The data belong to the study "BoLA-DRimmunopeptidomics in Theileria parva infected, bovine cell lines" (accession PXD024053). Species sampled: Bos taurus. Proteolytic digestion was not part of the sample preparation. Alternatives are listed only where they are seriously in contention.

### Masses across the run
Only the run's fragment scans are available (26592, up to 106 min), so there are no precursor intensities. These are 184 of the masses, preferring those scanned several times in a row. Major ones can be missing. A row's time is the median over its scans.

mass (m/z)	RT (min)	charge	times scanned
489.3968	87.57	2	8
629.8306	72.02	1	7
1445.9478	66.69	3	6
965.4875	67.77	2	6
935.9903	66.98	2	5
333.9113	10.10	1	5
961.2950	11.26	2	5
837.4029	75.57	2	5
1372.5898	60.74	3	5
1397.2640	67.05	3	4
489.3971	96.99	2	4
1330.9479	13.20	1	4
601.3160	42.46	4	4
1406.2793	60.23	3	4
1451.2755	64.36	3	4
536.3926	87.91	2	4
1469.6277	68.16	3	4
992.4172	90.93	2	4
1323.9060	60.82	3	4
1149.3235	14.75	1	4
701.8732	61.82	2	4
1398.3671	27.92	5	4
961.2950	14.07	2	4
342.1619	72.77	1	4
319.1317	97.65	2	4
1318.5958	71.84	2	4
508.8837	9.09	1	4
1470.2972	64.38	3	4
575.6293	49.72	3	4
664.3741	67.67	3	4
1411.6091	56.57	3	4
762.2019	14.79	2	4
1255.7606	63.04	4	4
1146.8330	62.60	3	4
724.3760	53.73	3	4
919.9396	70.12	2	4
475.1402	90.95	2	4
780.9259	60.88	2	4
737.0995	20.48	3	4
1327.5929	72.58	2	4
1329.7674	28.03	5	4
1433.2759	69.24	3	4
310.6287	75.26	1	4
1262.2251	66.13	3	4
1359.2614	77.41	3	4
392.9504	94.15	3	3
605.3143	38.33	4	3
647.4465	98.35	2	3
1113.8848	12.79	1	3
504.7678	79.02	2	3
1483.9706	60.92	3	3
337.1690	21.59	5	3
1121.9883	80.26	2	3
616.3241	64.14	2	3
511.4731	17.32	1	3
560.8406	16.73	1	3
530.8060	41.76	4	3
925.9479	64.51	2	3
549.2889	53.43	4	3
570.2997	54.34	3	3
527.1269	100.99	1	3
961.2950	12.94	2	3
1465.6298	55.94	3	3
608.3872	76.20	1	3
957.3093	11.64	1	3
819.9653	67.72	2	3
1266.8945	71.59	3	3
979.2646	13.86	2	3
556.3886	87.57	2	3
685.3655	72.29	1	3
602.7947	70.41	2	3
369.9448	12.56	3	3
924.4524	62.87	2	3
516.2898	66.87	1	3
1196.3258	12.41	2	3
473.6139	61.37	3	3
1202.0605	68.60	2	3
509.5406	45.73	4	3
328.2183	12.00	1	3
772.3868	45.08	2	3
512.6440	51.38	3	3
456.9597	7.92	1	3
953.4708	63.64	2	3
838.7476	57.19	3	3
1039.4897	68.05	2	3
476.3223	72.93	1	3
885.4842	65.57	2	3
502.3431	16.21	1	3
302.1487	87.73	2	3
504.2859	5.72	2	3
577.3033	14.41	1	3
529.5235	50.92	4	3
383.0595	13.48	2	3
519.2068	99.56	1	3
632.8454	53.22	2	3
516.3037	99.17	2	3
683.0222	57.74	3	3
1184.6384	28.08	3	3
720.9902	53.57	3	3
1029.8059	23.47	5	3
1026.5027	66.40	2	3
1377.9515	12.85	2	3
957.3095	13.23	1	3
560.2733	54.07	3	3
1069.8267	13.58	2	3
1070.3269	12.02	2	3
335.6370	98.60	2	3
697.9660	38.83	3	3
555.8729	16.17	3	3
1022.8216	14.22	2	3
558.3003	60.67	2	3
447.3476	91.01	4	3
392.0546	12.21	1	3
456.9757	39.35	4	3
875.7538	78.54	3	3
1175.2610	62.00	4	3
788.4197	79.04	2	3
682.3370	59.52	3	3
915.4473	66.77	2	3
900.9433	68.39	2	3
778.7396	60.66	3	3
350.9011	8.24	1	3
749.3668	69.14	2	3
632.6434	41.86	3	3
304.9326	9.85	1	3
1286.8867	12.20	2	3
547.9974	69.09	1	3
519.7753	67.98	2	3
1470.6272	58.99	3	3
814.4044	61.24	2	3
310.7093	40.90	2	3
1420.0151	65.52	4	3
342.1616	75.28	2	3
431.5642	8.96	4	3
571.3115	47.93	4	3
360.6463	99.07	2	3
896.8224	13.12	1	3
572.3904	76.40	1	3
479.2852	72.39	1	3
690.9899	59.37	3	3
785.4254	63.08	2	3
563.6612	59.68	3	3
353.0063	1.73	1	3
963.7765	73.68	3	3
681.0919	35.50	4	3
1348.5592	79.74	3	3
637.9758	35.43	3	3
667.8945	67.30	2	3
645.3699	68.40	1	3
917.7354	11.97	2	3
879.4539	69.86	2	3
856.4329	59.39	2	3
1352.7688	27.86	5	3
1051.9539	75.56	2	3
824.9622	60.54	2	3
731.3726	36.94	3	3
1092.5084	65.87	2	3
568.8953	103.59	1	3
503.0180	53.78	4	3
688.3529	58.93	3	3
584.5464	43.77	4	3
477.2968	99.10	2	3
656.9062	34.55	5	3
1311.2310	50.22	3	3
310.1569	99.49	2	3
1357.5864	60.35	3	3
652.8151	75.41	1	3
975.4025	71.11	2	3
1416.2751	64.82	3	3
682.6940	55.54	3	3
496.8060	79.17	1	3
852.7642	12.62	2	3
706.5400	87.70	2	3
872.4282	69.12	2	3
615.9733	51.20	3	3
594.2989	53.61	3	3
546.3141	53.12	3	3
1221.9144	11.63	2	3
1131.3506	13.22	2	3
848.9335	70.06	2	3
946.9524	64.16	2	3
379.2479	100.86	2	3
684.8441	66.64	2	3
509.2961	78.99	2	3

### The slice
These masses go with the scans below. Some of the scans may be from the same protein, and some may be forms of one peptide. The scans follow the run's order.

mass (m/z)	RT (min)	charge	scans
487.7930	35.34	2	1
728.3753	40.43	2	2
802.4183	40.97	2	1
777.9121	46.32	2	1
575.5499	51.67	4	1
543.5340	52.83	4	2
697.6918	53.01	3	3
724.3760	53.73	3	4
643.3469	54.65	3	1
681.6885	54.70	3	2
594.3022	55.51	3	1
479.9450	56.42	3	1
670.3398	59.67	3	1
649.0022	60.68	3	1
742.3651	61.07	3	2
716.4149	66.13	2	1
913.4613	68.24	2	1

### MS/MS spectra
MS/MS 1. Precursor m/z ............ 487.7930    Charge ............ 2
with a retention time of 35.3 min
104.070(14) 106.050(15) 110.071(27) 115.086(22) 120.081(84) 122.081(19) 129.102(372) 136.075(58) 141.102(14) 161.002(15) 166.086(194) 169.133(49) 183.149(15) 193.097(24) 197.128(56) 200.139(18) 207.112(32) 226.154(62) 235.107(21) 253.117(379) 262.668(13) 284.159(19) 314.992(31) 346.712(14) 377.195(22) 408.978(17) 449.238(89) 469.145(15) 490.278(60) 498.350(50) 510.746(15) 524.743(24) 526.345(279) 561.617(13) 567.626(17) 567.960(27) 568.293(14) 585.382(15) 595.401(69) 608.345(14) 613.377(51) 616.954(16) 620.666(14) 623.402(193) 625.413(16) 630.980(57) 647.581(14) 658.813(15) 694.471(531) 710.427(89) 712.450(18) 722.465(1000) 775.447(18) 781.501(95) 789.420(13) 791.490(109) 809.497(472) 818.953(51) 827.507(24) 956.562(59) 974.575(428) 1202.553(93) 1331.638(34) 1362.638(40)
Putative peptide: AKRAVPVSF
Match confidence: probable
Protein: PHD and RING finger domain-containing protein 1 (PHRF1, A0AAA9TIG1)
Fragment matches: imm F (120.081), y1 (166.086), int. VP-28 (169.133), int. VP (197.128), b2 (200.139), y2-18 (235.107), y2 (253.117), int. PVS (284.159), y4 (449.238), a5 (498.350), b5 (526.345), a6 (595.401), b6 (623.402), a7 (694.471), b7 (722.465), y7 (775.447), a8 (781.501), b8-18 (791.490), b8 (809.497), parent (974.575)

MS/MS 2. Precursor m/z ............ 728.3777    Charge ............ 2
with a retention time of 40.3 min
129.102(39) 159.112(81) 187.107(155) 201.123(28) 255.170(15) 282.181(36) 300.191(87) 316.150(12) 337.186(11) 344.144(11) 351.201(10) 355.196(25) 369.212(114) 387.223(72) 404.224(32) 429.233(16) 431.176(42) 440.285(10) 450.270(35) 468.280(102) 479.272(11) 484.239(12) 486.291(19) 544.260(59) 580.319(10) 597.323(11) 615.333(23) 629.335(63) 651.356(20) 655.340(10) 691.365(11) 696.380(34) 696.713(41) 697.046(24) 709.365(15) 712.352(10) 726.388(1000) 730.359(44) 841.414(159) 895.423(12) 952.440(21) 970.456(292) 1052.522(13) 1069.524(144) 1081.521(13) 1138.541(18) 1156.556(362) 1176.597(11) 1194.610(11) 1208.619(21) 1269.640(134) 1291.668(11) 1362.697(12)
Putative peptide: SVISVEDPPQRTAG
Match confidence: confident
Protein: Electron transfer flavoprotein subunit beta (ETFB, Q2TBV3)
Fragment matches: a2 (159.112), b2 (187.107), int. IS (201.123), b3-18 (282.181), b3 (300.191), int. SVE (316.150), int. VED (344.144), b4-18 (369.212), b4 (387.223), y4 (404.224), int. ISVE (429.233), int. SVED (431.176), b5-18 (468.280), int. PPQR (479.272), b5 (486.291), int. PPQRT (580.319), b6-18 (597.323), b6 (615.333), y6 (629.335), int. PPQRTA (651.356), b12^2 (655.340), y7-17 (709.365), b7-18 (712.352), y7 (726.388), b7 (730.359), y8 (841.414), y9-18 (952.440), y9 (970.456), b10 (1052.522), y10 (1069.524), y11-18 (1138.541), y11 (1156.556), b11 (1208.619), y12 (1269.640), b12-18 (1291.668), b13-18 (1362.697)

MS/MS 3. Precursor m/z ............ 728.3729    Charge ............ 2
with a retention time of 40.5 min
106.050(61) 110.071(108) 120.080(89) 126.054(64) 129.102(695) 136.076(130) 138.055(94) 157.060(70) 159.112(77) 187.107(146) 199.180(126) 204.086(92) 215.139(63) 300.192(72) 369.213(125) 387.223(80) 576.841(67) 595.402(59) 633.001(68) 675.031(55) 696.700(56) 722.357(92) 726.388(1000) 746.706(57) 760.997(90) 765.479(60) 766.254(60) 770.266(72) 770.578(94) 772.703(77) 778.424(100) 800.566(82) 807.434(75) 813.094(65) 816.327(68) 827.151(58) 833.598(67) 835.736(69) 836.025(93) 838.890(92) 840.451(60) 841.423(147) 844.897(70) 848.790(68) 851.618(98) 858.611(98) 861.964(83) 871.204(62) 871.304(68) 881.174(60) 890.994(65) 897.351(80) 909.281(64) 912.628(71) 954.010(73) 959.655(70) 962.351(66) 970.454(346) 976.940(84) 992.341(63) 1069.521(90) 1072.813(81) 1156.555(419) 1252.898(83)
The same precursor as scan 2 and at about the same time. Recurring here: scan 2's b2, b3, b4, y7, y8, y9, y10 and y11.
Putative peptide: SVISVEDPPQRTAG
Match confidence: probable
Protein: Electron transfer flavoprotein subunit beta (ETFB, Q2TBV3)
Fragment matches: a2 (159.112), b2 (187.107), b3 (300.192), b4-18 (369.213), b4 (387.223), y7 (726.388), y8 (841.423), y9 (970.454), y10 (1069.521), y11 (1156.555)

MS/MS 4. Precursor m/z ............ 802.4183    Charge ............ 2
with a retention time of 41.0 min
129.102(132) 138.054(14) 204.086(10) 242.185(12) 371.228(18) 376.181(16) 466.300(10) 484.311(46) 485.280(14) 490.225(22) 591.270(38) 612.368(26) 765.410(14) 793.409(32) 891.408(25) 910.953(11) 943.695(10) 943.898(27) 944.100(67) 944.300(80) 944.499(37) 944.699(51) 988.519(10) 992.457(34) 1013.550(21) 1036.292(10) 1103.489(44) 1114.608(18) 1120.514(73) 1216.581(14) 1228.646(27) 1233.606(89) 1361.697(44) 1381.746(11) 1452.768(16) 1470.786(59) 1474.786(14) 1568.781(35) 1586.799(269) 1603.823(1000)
Putative peptide: [Acetyl]-SLKIQTSNVTNKND
Match confidence: confident
Protein: RALY heterogeneous nuclear ribonucleoprotein (RALY, A0AAA9S4Z0)
Fragment matches: b3 (371.228), y3 (376.181), b4-18 (466.300), b4 (484.311), y4 (490.225), y5 (591.270), b5 (612.368), parent-18^2 (793.409), y8 (891.408), y9 (992.457), b9 (1013.550), y10-17 (1103.489), b10 (1114.608), y10 (1120.514), y11-17 (1216.581), b11 (1228.646), y11 (1233.606), y12 (1361.697), b13-18 (1452.768), b13 (1470.786), y13 (1474.786), parent (1603.823)

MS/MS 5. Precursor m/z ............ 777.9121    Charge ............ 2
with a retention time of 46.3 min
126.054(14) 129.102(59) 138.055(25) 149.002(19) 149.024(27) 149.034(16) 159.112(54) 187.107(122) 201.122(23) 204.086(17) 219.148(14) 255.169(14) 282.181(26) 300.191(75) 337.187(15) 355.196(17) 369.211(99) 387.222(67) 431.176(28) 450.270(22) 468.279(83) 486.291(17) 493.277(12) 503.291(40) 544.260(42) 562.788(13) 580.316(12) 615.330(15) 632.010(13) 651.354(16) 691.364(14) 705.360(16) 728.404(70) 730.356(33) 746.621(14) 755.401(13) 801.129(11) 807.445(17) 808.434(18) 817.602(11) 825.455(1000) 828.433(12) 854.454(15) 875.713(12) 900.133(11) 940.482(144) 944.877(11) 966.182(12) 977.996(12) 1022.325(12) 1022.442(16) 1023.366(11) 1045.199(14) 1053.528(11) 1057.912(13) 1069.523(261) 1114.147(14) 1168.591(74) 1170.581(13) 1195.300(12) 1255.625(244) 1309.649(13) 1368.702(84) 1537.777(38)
Against scan 2, this peptide measures about 99.07 Da heavier. Recurring here: that scan's b2, b3, b4, b5, b6 and b7. Moved by the same mass: scan 2's y4 to 503.291 (y5 here), y6 to 728.404 (y7 here), y7 to 825.455 (y8 here), y8 to 940.482 (y9 here), y9 to 1069.523 (y10 here).
Putative peptide: SVISVEDPPQRTAGV
Match confidence: confident
Protein: Electron transfer flavoprotein subunit beta (ETFB, Q2TBV3)
Fragment matches: a2 (159.112), b2 (187.107), int. IS (201.122), b3-18 (282.181), b3 (300.191), b4-18 (369.211), b4 (387.222), int. SVED (431.176), b5-18 (468.279), b5 (486.291), y5 (503.291), int. PPQRT (580.316), b6 (615.330), int. PPQRTA (651.354), y7 (728.404), b7 (730.356), y8-18 (807.445), y8-17 (808.434), y8 (825.455), y9 (940.482), y10 (1069.523), y11 (1168.591), y12 (1255.625), y13 (1368.702)

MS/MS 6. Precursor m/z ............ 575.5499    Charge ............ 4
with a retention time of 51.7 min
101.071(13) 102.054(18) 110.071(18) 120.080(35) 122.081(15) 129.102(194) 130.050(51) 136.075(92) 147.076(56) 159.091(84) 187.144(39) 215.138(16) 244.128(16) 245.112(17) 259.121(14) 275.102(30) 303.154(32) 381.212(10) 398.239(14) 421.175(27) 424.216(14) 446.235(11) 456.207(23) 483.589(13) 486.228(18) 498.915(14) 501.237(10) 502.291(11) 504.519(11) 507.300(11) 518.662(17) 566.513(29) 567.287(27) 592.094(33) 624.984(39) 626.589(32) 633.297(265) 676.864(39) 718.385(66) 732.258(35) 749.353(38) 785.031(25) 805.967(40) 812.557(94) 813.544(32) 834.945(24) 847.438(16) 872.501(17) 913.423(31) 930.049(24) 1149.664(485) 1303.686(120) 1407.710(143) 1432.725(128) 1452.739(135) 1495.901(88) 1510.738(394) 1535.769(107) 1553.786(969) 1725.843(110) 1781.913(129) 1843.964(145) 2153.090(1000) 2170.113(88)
Putative peptide: AGDKNFITAEELRRELPPDQ
Match confidence: probable
Protein: Alpha-actinin-4 (ACTN4, A5D7D1)
Fragment matches: a2 (101.071), imm E (102.054), imm F (120.080), y1-17 (130.050), y1 (147.076), int. IT-28 (187.144), int. IT (215.138), int. DK (244.128), b8^2 (424.216), y4 (456.207), b5 (486.228), b6 (633.297), y12 (1452.739), y13-18 (1535.769), y13 (1553.786), b16 (1843.964), b19 (2153.090)

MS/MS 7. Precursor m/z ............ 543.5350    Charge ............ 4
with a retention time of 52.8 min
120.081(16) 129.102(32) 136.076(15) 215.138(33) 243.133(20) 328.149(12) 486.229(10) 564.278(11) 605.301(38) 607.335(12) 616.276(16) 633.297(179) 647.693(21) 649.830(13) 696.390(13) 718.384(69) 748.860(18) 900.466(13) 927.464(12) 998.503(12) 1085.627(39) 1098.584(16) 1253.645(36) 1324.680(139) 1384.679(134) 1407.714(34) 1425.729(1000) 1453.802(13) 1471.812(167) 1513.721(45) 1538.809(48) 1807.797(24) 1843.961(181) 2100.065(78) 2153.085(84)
Compared with scan 6, this peptide measures about 128.06 Da lighter. Shared peaks include scan 6's b5, b6 and b16. Moved by the same mass: that scan's y4 to 328.149 (y3 here), y12 to 1324.680 (y11 here), y13 to 1425.729 (y12 here).
Putative peptide: AGDKNFITAEELRRELPPD
Match confidence: probable
Protein: Alpha-actinin-4 (ACTN4, A5D7D1)
Fragment matches: imm F (120.081), int. IT (215.138), int. EL (243.133), y3 (328.149), b5 (486.229), a6 (605.301), b6-17 (616.276), b6 (633.297), y15^2 (900.466), y10 (1253.645), y11 (1324.680), y12-18 (1407.714), y12 (1425.729), y13 (1538.809), b16 (1843.961), y18 (2100.065)

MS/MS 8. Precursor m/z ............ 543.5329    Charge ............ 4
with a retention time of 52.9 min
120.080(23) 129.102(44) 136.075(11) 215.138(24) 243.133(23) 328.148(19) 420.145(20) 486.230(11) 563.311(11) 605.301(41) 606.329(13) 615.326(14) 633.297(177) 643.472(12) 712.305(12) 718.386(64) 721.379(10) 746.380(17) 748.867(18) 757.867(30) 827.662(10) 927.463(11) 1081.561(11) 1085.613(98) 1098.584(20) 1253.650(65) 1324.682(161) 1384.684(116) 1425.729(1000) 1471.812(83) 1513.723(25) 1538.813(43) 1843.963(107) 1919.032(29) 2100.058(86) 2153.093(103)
Same precursor as scan 7 and at about the same time. Recurring here: that scan's b6, b16, y3, y10, y11, y12, y13 and y18.
Putative peptide: AGDKNFITAEELRRELPPD
Match confidence: probable
Protein: Alpha-actinin-4 (ACTN4, A5D7D1)
Fragment matches: imm F (120.080), int. IT (215.138), int. EL (243.133), y3 (328.148), b5 (486.230), a6 (605.301), b16^3 (615.326), b6 (633.297), a7 (718.386), b7 (746.380), y10 (1253.650), y11 (1324.682), y12 (1425.729), y13 (1538.813), b16 (1843.963), y18 (2100.058)

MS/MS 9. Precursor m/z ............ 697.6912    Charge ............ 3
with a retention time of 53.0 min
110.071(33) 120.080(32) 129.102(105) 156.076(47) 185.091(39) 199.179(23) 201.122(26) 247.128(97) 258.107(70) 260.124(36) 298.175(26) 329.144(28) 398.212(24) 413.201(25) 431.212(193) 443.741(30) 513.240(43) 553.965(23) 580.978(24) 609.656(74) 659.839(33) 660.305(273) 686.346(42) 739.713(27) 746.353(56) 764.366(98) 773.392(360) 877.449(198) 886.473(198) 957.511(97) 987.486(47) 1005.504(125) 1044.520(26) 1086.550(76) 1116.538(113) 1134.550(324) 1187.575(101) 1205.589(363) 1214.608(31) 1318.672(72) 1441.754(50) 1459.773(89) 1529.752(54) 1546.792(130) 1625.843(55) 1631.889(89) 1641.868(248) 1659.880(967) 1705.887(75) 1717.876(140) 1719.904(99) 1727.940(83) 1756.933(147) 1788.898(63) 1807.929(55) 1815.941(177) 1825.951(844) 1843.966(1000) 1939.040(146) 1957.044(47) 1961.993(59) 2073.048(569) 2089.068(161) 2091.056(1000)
Putative peptide: EQQHQLIQEALIFDNKH
Match confidence: confident
Protein: Alpha-actinin-4 (ACTN4, A5D7D1)
Fragment matches: imm H (110.071), imm F (120.080), y1 (156.076), b2 (258.107), int. QEA (329.144), y3 (398.212), y7^2 (443.741), y4 (513.240), b11^2 (659.839), y5 (660.305), b6-18 (746.353), b6 (764.366), y6 (773.392), b7 (877.449), y7 (886.473), y8 (957.511), b8 (1005.504), y9 (1086.550), b9-18 (1116.538), b9 (1134.550), b10-18 (1187.575), b10 (1205.589), y10 (1214.608), b11 (1318.672), y14 (1705.887), y15-18 (1815.941), y16 (1961.993), parent (2091.056)

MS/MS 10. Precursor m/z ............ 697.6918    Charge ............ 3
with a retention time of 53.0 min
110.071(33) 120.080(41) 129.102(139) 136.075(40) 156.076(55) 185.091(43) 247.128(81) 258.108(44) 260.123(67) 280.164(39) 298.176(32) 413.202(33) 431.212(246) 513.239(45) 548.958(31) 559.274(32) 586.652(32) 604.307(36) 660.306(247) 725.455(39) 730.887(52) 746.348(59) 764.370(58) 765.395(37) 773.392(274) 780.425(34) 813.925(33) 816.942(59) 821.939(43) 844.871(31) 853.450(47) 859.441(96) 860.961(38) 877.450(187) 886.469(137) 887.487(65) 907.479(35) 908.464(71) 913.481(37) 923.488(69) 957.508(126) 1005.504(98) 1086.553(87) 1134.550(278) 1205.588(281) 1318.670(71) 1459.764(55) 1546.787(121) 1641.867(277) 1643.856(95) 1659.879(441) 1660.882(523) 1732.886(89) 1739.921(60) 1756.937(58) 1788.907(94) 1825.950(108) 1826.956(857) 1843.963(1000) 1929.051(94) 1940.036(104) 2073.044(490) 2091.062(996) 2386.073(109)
The same precursor as scan 9 and at about the same time. The peaks in common include that scan's b11, y1, y4, y5, y6, y7, y8 and y9.
Putative peptide: EQQHQLIQEALIFDNKH
Match confidence: confident
Protein: Alpha-actinin-4 (ACTN4, A5D7D1)
Fragment matches: imm H (110.071), imm F (120.080), y1 (156.076), b2 (258.108), y4 (513.239), y5 (660.306), b6-18 (746.348), b6 (764.370), y6 (773.392), y14^2 (853.450), b7-18 (859.441), b7 (877.450), y7 (886.469), y8 (957.508), b8 (1005.504), y9 (1086.553), b9 (1134.550), b10 (1205.588), b11 (1318.670), parent (2091.062)

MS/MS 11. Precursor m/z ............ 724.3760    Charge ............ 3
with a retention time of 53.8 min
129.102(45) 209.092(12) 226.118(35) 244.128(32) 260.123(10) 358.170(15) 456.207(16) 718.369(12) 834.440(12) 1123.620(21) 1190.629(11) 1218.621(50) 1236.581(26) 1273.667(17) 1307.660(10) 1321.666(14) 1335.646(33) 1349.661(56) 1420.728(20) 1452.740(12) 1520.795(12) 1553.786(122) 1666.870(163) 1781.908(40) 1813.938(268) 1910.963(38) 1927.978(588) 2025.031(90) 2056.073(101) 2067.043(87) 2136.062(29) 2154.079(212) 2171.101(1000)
Relative to scan 6, this peptide measures about 128.06 Da lighter. Recurring here: scan 6's y4, y12 and y13. Shifted by that mass: that scan's b5 to 358.170 (b3 here), b19 to 2025.031 (b17 here).
Putative peptide: DKNFITAEELRRELPPDQ
Match confidence: confident
Protein: Alpha-actinin-4 (ACTN4, A5D7D1)
Fragment matches: b2-18 (226.118), b2 (244.128), b3 (358.170), y4 (456.207), parent-18^3 (718.369), y9 (1123.620), y12 (1452.740), y13 (1553.786), y14 (1666.870), y15 (1813.938), y16-17 (1910.963), y16 (1927.978), b17 (2025.031), y17 (2056.073), parent (2171.101)

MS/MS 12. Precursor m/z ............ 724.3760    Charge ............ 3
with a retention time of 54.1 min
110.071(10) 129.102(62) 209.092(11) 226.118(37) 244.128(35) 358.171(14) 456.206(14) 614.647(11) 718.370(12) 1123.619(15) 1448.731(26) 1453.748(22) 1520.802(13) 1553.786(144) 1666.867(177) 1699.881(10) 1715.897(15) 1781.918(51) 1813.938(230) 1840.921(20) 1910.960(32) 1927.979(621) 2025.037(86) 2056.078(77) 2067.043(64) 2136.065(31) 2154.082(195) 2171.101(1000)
The same precursor as scan 11 and at about the same time. Recurring here: that scan's b17, y4, y9, y13, y14, y15, y16 and y17.
Putative peptide: DKNFITAEELRRELPPDQ
Match confidence: probable
Protein: Alpha-actinin-4 (ACTN4, A5D7D1)
Fragment matches: b2-18 (226.118), b2 (244.128), b3 (358.171), y4 (456.206), parent-18^3 (718.370), y9 (1123.619), y13 (1553.786), y14 (1666.867), b14 (1715.897), y15 (1813.938), y16-17 (1910.960), y16 (1927.979), b17 (2025.037), y17 (2056.078), parent (2171.101)

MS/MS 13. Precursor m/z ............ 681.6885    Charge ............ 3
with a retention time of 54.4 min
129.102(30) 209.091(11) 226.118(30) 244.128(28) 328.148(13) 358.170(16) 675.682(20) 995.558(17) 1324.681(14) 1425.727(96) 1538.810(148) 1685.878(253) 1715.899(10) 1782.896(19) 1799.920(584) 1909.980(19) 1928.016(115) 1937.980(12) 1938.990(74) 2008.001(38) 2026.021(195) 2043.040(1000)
Compared with scan 8, the neutral mass is about 128.06 Da lighter. Recurring here: that scan's y3, y11, y12 and y13. Moved by the same mass: scan 8's b5 to 358.170 (b3 here), b16 to 1715.899 (b14 here).
Putative peptide: DKNFITAEELRRELPPD
Match confidence: confident
Protein: Alpha-actinin-4 (ACTN4, A5D7D1)
Fragment matches: b2-18 (226.118), b2 (244.128), y3 (328.148), b3 (358.170), parent-18^3 (675.682), y8 (995.558), y11 (1324.681), y12 (1425.727), y13 (1538.810), y14 (1685.878), b14 (1715.899), y15-17 (1782.896), y15 (1799.920), y16 (1928.016), parent (2043.040)

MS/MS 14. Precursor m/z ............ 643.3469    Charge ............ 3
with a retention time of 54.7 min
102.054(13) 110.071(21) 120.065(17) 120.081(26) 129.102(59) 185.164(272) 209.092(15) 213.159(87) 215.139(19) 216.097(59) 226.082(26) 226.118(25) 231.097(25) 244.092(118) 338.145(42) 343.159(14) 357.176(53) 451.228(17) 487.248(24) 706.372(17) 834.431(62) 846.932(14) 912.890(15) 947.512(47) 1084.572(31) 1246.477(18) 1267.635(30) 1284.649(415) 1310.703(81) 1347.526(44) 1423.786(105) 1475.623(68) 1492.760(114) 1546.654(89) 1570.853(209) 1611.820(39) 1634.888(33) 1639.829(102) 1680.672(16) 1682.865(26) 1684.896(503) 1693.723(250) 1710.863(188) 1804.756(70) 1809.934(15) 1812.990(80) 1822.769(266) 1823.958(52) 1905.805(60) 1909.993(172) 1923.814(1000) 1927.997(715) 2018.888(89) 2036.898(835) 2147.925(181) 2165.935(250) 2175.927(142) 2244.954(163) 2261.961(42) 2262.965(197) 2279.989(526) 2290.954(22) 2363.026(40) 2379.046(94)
Against scan 13, this peptide measures about 115.02 Da lighter. Moved by the same mass: scan 13's y12 to 1310.703 (y11 here), y13 to 1423.786 (y12 here), y14 to 1570.853 (y13 here), y15 to 1684.896 (y14 here).
Putative peptide: DKNFITAEELRRELPP
Match confidence: probable
Protein: Alpha-actinin-4 (ACTN4, A5D7D1)
Fragment matches: imm E (102.054), imm F (120.081), b2-18 (226.118), b8-18^2 (451.228), y14-17^2 (834.431), y11 (1310.703), y12 (1423.786), y13 (1570.853), y14 (1684.896)
Another precursor seems to contribute: VSKTSYLLREGEEFAVT, charge 3, m/z 643.67; its peaks: y1 (120.065), b13 (1492.760), b14 (1639.829), b15 (1710.863), b16 (1809.934)

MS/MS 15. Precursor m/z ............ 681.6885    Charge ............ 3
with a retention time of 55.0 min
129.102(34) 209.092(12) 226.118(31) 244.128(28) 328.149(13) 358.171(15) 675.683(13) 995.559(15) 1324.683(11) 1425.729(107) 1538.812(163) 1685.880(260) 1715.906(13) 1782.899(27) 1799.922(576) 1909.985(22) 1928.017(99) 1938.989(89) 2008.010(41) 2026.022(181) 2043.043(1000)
Same precursor as scan 13. Recurring here: that scan's y3, y8, y11, y12, y13, y14, y15 and y16.
Putative peptide: DKNFITAEELRRELPPD
Match confidence: confident
Protein: Alpha-actinin-4 (ACTN4, A5D7D1)
Fragment matches: b2-18 (226.118), b2 (244.128), y3 (328.149), b3 (358.171), parent-18^3 (675.683), y8 (995.559), y11 (1324.683), y12 (1425.729), y13 (1538.812), y14 (1685.880), b14 (1715.906), y15-17 (1782.899), y15 (1799.922), y16 (1928.017), parent (2043.043)

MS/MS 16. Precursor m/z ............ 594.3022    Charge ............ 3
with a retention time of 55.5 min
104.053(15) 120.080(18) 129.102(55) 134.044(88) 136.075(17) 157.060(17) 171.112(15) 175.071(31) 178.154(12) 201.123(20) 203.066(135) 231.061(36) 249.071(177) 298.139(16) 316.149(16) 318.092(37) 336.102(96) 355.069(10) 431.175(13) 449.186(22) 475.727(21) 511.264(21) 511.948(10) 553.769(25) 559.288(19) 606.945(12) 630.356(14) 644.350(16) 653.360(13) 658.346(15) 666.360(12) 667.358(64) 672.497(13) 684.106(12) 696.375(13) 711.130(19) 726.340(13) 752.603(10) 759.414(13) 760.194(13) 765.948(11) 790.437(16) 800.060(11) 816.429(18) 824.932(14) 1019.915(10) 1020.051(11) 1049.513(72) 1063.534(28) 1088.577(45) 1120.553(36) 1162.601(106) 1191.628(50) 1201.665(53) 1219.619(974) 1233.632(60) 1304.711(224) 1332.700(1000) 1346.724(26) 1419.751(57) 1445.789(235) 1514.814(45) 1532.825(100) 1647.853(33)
Putative peptide: MPNKHNVEVLGILSDD
Match confidence: confident
Protein: GSPT1 protein (GSPT1, A7YWL9)
Fragment matches: imm M (104.053), y1 (134.044), int. LG (171.112), int. SD-28 (175.071), int. LS (201.123), int. SD (203.066), y2-18 (231.061), y2 (249.071), int. LSD-18 (298.139), int. LSD (316.149), y3-18 (318.092), y3 (336.102), y4-18 (431.175), y4 (449.186), b8^2 (475.727), b12-17^2 (658.346), b9 (1049.513), b10 (1162.601), a11 (1191.628), b11 (1219.619), a12 (1304.711), b12 (1332.700), b13 (1445.789), b14-18 (1514.814), b14 (1532.825), b15 (1647.853)

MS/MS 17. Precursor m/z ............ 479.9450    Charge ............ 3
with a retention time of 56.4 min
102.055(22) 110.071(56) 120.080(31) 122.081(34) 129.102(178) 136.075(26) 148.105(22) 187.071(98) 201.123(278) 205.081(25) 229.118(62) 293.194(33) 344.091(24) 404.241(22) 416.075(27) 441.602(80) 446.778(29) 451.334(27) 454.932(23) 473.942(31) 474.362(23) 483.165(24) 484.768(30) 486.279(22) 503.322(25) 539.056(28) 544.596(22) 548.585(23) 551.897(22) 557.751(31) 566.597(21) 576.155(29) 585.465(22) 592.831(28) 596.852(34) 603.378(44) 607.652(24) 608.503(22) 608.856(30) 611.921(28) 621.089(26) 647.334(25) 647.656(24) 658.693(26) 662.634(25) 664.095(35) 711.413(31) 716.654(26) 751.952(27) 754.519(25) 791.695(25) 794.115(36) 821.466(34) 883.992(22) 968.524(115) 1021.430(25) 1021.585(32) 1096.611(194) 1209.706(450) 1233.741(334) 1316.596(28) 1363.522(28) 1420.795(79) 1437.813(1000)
Putative peptide: DLLKFIRPLHEG
Match confidence: probable
Protein: FAM3 metabolism regulating signaling molecule A (FAM3A, A0AAA9SQR3)
Fragment matches: imm E (102.055), imm H (110.071), imm F (120.080), y2-18 (187.071), a2 (201.123), y2 (205.081), b2 (229.118), y11^3 (441.602), parent-18^3 (473.942), y8^2 (484.768), b10-17^2 (608.856), y7 (821.466), y8 (968.524), y9 (1096.611), y10 (1209.706), b10 (1233.741), parent (1437.813)

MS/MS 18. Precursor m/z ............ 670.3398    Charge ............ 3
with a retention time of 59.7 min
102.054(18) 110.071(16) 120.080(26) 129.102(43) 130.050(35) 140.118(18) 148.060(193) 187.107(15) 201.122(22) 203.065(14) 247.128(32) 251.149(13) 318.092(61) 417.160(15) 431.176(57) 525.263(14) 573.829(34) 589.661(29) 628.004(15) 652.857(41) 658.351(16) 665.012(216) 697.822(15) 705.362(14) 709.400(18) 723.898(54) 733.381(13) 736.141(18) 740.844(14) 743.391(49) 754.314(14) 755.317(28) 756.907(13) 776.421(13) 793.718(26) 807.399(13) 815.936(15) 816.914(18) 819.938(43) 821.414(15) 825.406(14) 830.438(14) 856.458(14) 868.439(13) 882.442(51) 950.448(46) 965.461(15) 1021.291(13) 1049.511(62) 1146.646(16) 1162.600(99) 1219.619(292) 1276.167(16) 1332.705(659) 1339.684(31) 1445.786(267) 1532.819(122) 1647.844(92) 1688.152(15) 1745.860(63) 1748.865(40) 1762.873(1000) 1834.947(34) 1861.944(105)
Relative to scan 16, the neutral mass is about 228.11 Da heavier. Recurring here: scan 16's b9, b10, b11, b12, b13, b14 and b15.
Putative peptide: MPNKHNVEVLGILSDDVE
Match confidence: confident
Protein: GSPT1 protein (GSPT1, A7YWL9)
Fragment matches: imm E (102.054), imm H (110.071), y1-18 (130.050), y1 (148.060), int. LS (201.122), int. SD (203.065), y2 (247.128), int. SDD (318.092), int. SDDV (417.160), int. LSDD (431.176), b9^2 (525.263), y16-17^2 (882.442), b8 (950.448), b9 (1049.511), b10 (1162.600), b11 (1219.619), b12 (1332.705), b13 (1445.786), b14 (1532.819), b15 (1647.844), b16-17 (1745.860), b16 (1762.873), b17 (1861.944)

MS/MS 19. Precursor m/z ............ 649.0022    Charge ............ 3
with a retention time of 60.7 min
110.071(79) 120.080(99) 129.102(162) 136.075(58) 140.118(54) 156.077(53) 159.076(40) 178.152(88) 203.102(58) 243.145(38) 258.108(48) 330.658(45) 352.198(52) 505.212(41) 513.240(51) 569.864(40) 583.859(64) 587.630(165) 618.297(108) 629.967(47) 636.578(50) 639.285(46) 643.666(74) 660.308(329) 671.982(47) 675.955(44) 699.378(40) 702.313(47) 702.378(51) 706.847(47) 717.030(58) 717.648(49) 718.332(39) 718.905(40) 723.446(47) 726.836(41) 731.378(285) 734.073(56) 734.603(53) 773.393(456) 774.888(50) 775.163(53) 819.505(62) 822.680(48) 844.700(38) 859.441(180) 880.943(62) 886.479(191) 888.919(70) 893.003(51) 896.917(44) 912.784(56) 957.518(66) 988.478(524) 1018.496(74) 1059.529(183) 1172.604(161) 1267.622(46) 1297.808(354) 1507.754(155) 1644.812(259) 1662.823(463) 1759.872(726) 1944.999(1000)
Relative to scan 9, this peptide measures about 146.07 Da lighter. Recurring here: scan 9's y1, y4, y5, y6, y7 and y8. Moved by the same mass: scan 9's b6 to 618.297 (b5 here), b7 to 731.378 (b6 here), b8 to 859.441 (b7 here), b9 to 988.478 (b8 here), b10 to 1059.529 (b9 here).
Putative peptide: [Gln->pyro-Glu]-QQHQLIQEALIFDNKH
Match confidence: confident
Protein: Alpha-actinin-4 (ACTN4, A5D7D1)
Fragment matches: imm H (110.071), imm F (120.080), y1 (156.077), y5^2 (330.658), b4 (505.212), y4 (513.240), b5 (618.297), y5 (660.308), b6 (731.378), y6 (773.393), b7 (859.441), y7 (886.479), y8 (957.518), b8 (988.478), b9 (1059.529), b10 (1172.604), b14-17 (1644.812), parent (1944.999)
Another precursor seems to contribute: DAPPAYSELYRPSFVHP, charge 3, m/z 649.32; its peaks: y3 (352.198), b7 (702.313), y14 (1662.823), y15 (1759.872)

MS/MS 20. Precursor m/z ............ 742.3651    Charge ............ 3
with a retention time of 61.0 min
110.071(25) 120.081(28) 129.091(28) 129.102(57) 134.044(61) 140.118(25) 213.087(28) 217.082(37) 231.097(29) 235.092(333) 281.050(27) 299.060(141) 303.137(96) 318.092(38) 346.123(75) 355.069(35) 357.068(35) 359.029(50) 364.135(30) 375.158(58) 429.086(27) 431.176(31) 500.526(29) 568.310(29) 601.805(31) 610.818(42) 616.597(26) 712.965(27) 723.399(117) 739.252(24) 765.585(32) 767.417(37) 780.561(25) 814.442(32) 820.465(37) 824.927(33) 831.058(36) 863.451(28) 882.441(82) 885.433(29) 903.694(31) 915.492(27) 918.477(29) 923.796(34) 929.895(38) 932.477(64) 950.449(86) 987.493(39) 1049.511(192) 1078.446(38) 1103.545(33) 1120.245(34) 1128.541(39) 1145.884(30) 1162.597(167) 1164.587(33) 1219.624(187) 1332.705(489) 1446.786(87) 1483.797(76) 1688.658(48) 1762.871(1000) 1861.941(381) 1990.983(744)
Compared with scan 18, this peptide measures about 216.08 Da heavier. Shared peaks include that scan's b8, b9, b10, b11, b12, b16 and b17. Shifted by that mass: scan 18's y1 to 364.135 (y3 here).
Putative peptide: MPNKHNVEVLGILSDDVETD
Match confidence: confident
Protein: GSPT1 protein (GSPT1, A7YWL9)
Fragment matches: imm H (110.071), y1 (134.044), int. ET-18 (213.087), y2-18 (217.082), int. ET (231.097), y2 (235.092), int. SDD (318.092), y3-18 (346.123), y3 (364.135), int. LSDD (431.176), b11-17^2 (601.805), b13^2 (723.399), b8 (950.449), b9 (1049.511), b10 (1162.597), b11 (1219.624), b12 (1332.705), b16 (1762.871), b17 (1861.941), b18 (1990.983)

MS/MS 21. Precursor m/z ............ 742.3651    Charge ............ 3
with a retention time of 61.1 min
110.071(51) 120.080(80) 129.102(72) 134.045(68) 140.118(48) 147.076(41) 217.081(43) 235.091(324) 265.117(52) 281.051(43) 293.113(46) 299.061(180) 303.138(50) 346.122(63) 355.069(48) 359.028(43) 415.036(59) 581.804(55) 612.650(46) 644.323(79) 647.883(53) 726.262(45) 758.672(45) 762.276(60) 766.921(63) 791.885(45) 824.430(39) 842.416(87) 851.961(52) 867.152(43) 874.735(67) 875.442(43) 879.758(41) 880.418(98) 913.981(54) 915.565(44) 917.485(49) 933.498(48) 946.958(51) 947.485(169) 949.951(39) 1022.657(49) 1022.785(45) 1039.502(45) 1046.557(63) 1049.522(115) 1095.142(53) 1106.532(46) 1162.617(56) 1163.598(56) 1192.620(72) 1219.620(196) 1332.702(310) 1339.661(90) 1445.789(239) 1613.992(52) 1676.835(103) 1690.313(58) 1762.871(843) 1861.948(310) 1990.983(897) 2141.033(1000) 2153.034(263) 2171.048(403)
Same precursor as scan 20 and at about the same time. Shared peaks include scan 20's b9, b11, b12, b16, b17, b18, y1 and y2.
Putative peptide: MPNKHNVEVLGILSDDVETD
Match confidence: confident
Protein: GSPT1 protein (GSPT1, A7YWL9)
Fragment matches: imm H (110.071), y1 (134.045), y2-18 (217.081), y2 (235.091), y3-18 (346.122), b10^2 (581.804), y7-18 (762.276), b14^2 (766.921), b15^2 (824.430), b9 (1049.522), b11 (1219.620), b12 (1332.702), b13 (1445.789), b16 (1762.871), b17 (1861.948), b18 (1990.983)

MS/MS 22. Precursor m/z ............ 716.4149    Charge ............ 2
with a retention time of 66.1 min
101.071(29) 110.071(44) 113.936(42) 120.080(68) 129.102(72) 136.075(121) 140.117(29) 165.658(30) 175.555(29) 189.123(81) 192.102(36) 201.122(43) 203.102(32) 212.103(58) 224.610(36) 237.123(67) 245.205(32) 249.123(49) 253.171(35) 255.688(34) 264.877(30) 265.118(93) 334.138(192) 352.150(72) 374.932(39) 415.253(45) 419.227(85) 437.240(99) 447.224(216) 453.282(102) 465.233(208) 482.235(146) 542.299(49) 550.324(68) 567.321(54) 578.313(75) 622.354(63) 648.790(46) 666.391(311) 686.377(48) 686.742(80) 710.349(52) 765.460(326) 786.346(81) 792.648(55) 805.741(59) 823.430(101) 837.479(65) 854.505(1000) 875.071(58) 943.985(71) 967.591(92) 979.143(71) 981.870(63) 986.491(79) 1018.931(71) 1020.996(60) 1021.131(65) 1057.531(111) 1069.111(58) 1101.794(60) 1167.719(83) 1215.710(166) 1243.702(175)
Putative peptide: YTSLIPNLKNVVA
Match confidence: probable
Protein: Low-density lipoprotein receptor (LDLR, P01131)
Fragment matches: imm Y (136.075), y2 (189.123), int. SL (201.122), int. PN (212.103), a2 (237.123), b2 (265.118), b3-18 (334.138), b3 (352.150), int. TSLI (415.253), a4 (437.240), b4-18 (447.224), int. PNLK (453.282), b4 (465.233), a5 (550.324), int. PNLKN (567.321), b5 (578.313), b11^2 (622.354), int. PNLKNV (666.391), y8-17 (837.479), y8 (854.505), y9 (967.591), a11 (1215.710), b11 (1243.702)

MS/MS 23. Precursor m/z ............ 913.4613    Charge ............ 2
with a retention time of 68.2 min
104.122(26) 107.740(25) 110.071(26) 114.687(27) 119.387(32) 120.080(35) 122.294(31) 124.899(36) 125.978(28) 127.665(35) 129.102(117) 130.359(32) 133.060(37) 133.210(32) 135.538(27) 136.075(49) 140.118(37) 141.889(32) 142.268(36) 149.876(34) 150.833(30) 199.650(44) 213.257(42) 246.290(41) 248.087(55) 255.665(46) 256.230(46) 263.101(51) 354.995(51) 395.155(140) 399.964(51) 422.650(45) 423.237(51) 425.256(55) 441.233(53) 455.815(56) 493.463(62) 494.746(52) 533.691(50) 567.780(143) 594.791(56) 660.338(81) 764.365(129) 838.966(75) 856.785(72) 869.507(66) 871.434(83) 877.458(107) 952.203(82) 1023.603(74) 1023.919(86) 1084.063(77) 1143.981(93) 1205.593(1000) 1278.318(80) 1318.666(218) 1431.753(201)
Against scan 9, this peptide measures about 265.14 Da lighter. The peaks in common include that scan's b6, b7, b10 and b11. Shifted by that mass: scan 9's y5 to 395.155 (y3 here).
Putative peptide: EQQHQLIQEALIFDN
Match confidence: confident
Protein: Alpha-actinin-4 (ACTN4, A5D7D1)
Fragment matches: imm H (110.071), imm F (120.080), y1 (133.060), y2 (248.087), int. FD (263.101), y3 (395.155), b8-17^2 (494.746), b9^2 (567.780), b10-17^2 (594.791), b6 (764.365), b7 (877.458), b10 (1205.593), b11 (1318.666), b12 (1431.753)

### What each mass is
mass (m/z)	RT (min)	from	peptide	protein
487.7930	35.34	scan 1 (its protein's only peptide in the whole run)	AKRAVPVSF	PHRF1 (rests on one peptide)
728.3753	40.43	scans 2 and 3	SVISVEDPPQRTAG	ETFB
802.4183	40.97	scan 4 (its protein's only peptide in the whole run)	[Acetyl]-SLKIQTSNVTNKND	RALY (rests on one peptide)
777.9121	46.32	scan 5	SVISVEDPPQRTAGV	ETFB
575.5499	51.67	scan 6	AGDKNFITAEELRRELPPDQ	ACTN4
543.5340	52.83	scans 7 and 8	AGDKNFITAEELRRELPPD	ACTN4
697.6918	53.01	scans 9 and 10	EQQHQLIQEALIFDNKH	ACTN4
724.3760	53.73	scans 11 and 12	DKNFITAEELRRELPPDQ	ACTN4
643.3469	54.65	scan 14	DKNFITAEELRRELPP	ACTN4
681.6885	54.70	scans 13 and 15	DKNFITAEELRRELPPD	ACTN4
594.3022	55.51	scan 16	MPNKHNVEVLGILSDD	GSPT1
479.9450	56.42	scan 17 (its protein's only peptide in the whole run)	DLLKFIRPLHEG	FAM3A (rests on one peptide)
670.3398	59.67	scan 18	MPNKHNVEVLGILSDDVE	GSPT1
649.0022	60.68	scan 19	[Gln->pyro-Glu]-QQHQLIQEALIFDNKH	ACTN4
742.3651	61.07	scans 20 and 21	MPNKHNVEVLGILSDDVETD	GSPT1
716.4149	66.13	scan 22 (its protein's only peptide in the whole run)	YTSLIPNLKNVVA	LDLR (rests on one peptide)
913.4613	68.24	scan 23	EQQHQLIQEALIFDN	ACTN4

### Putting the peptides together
- Scans 2, 3 and 5: 2 peptides of Electron transfer flavoprotein subunit beta (ETFB, Q2TBV3). These scans cover residues 223-237 of its 255 residues.
- Scans 6, 7, 8, 9, 10, 11, 12, 13, 14, 15, 19 and 23: 8 peptides of Alpha-actinin-4 (ACTN4, A5D7D1). These scans cover residues 708-724 and 856-875 of its 911 residues.
- Scans 16, 18, 20 and 21: 3 peptides of GSPT1 protein (GSPT1, A7YWL9). These scans cover residues 473-492 of its 637 residues.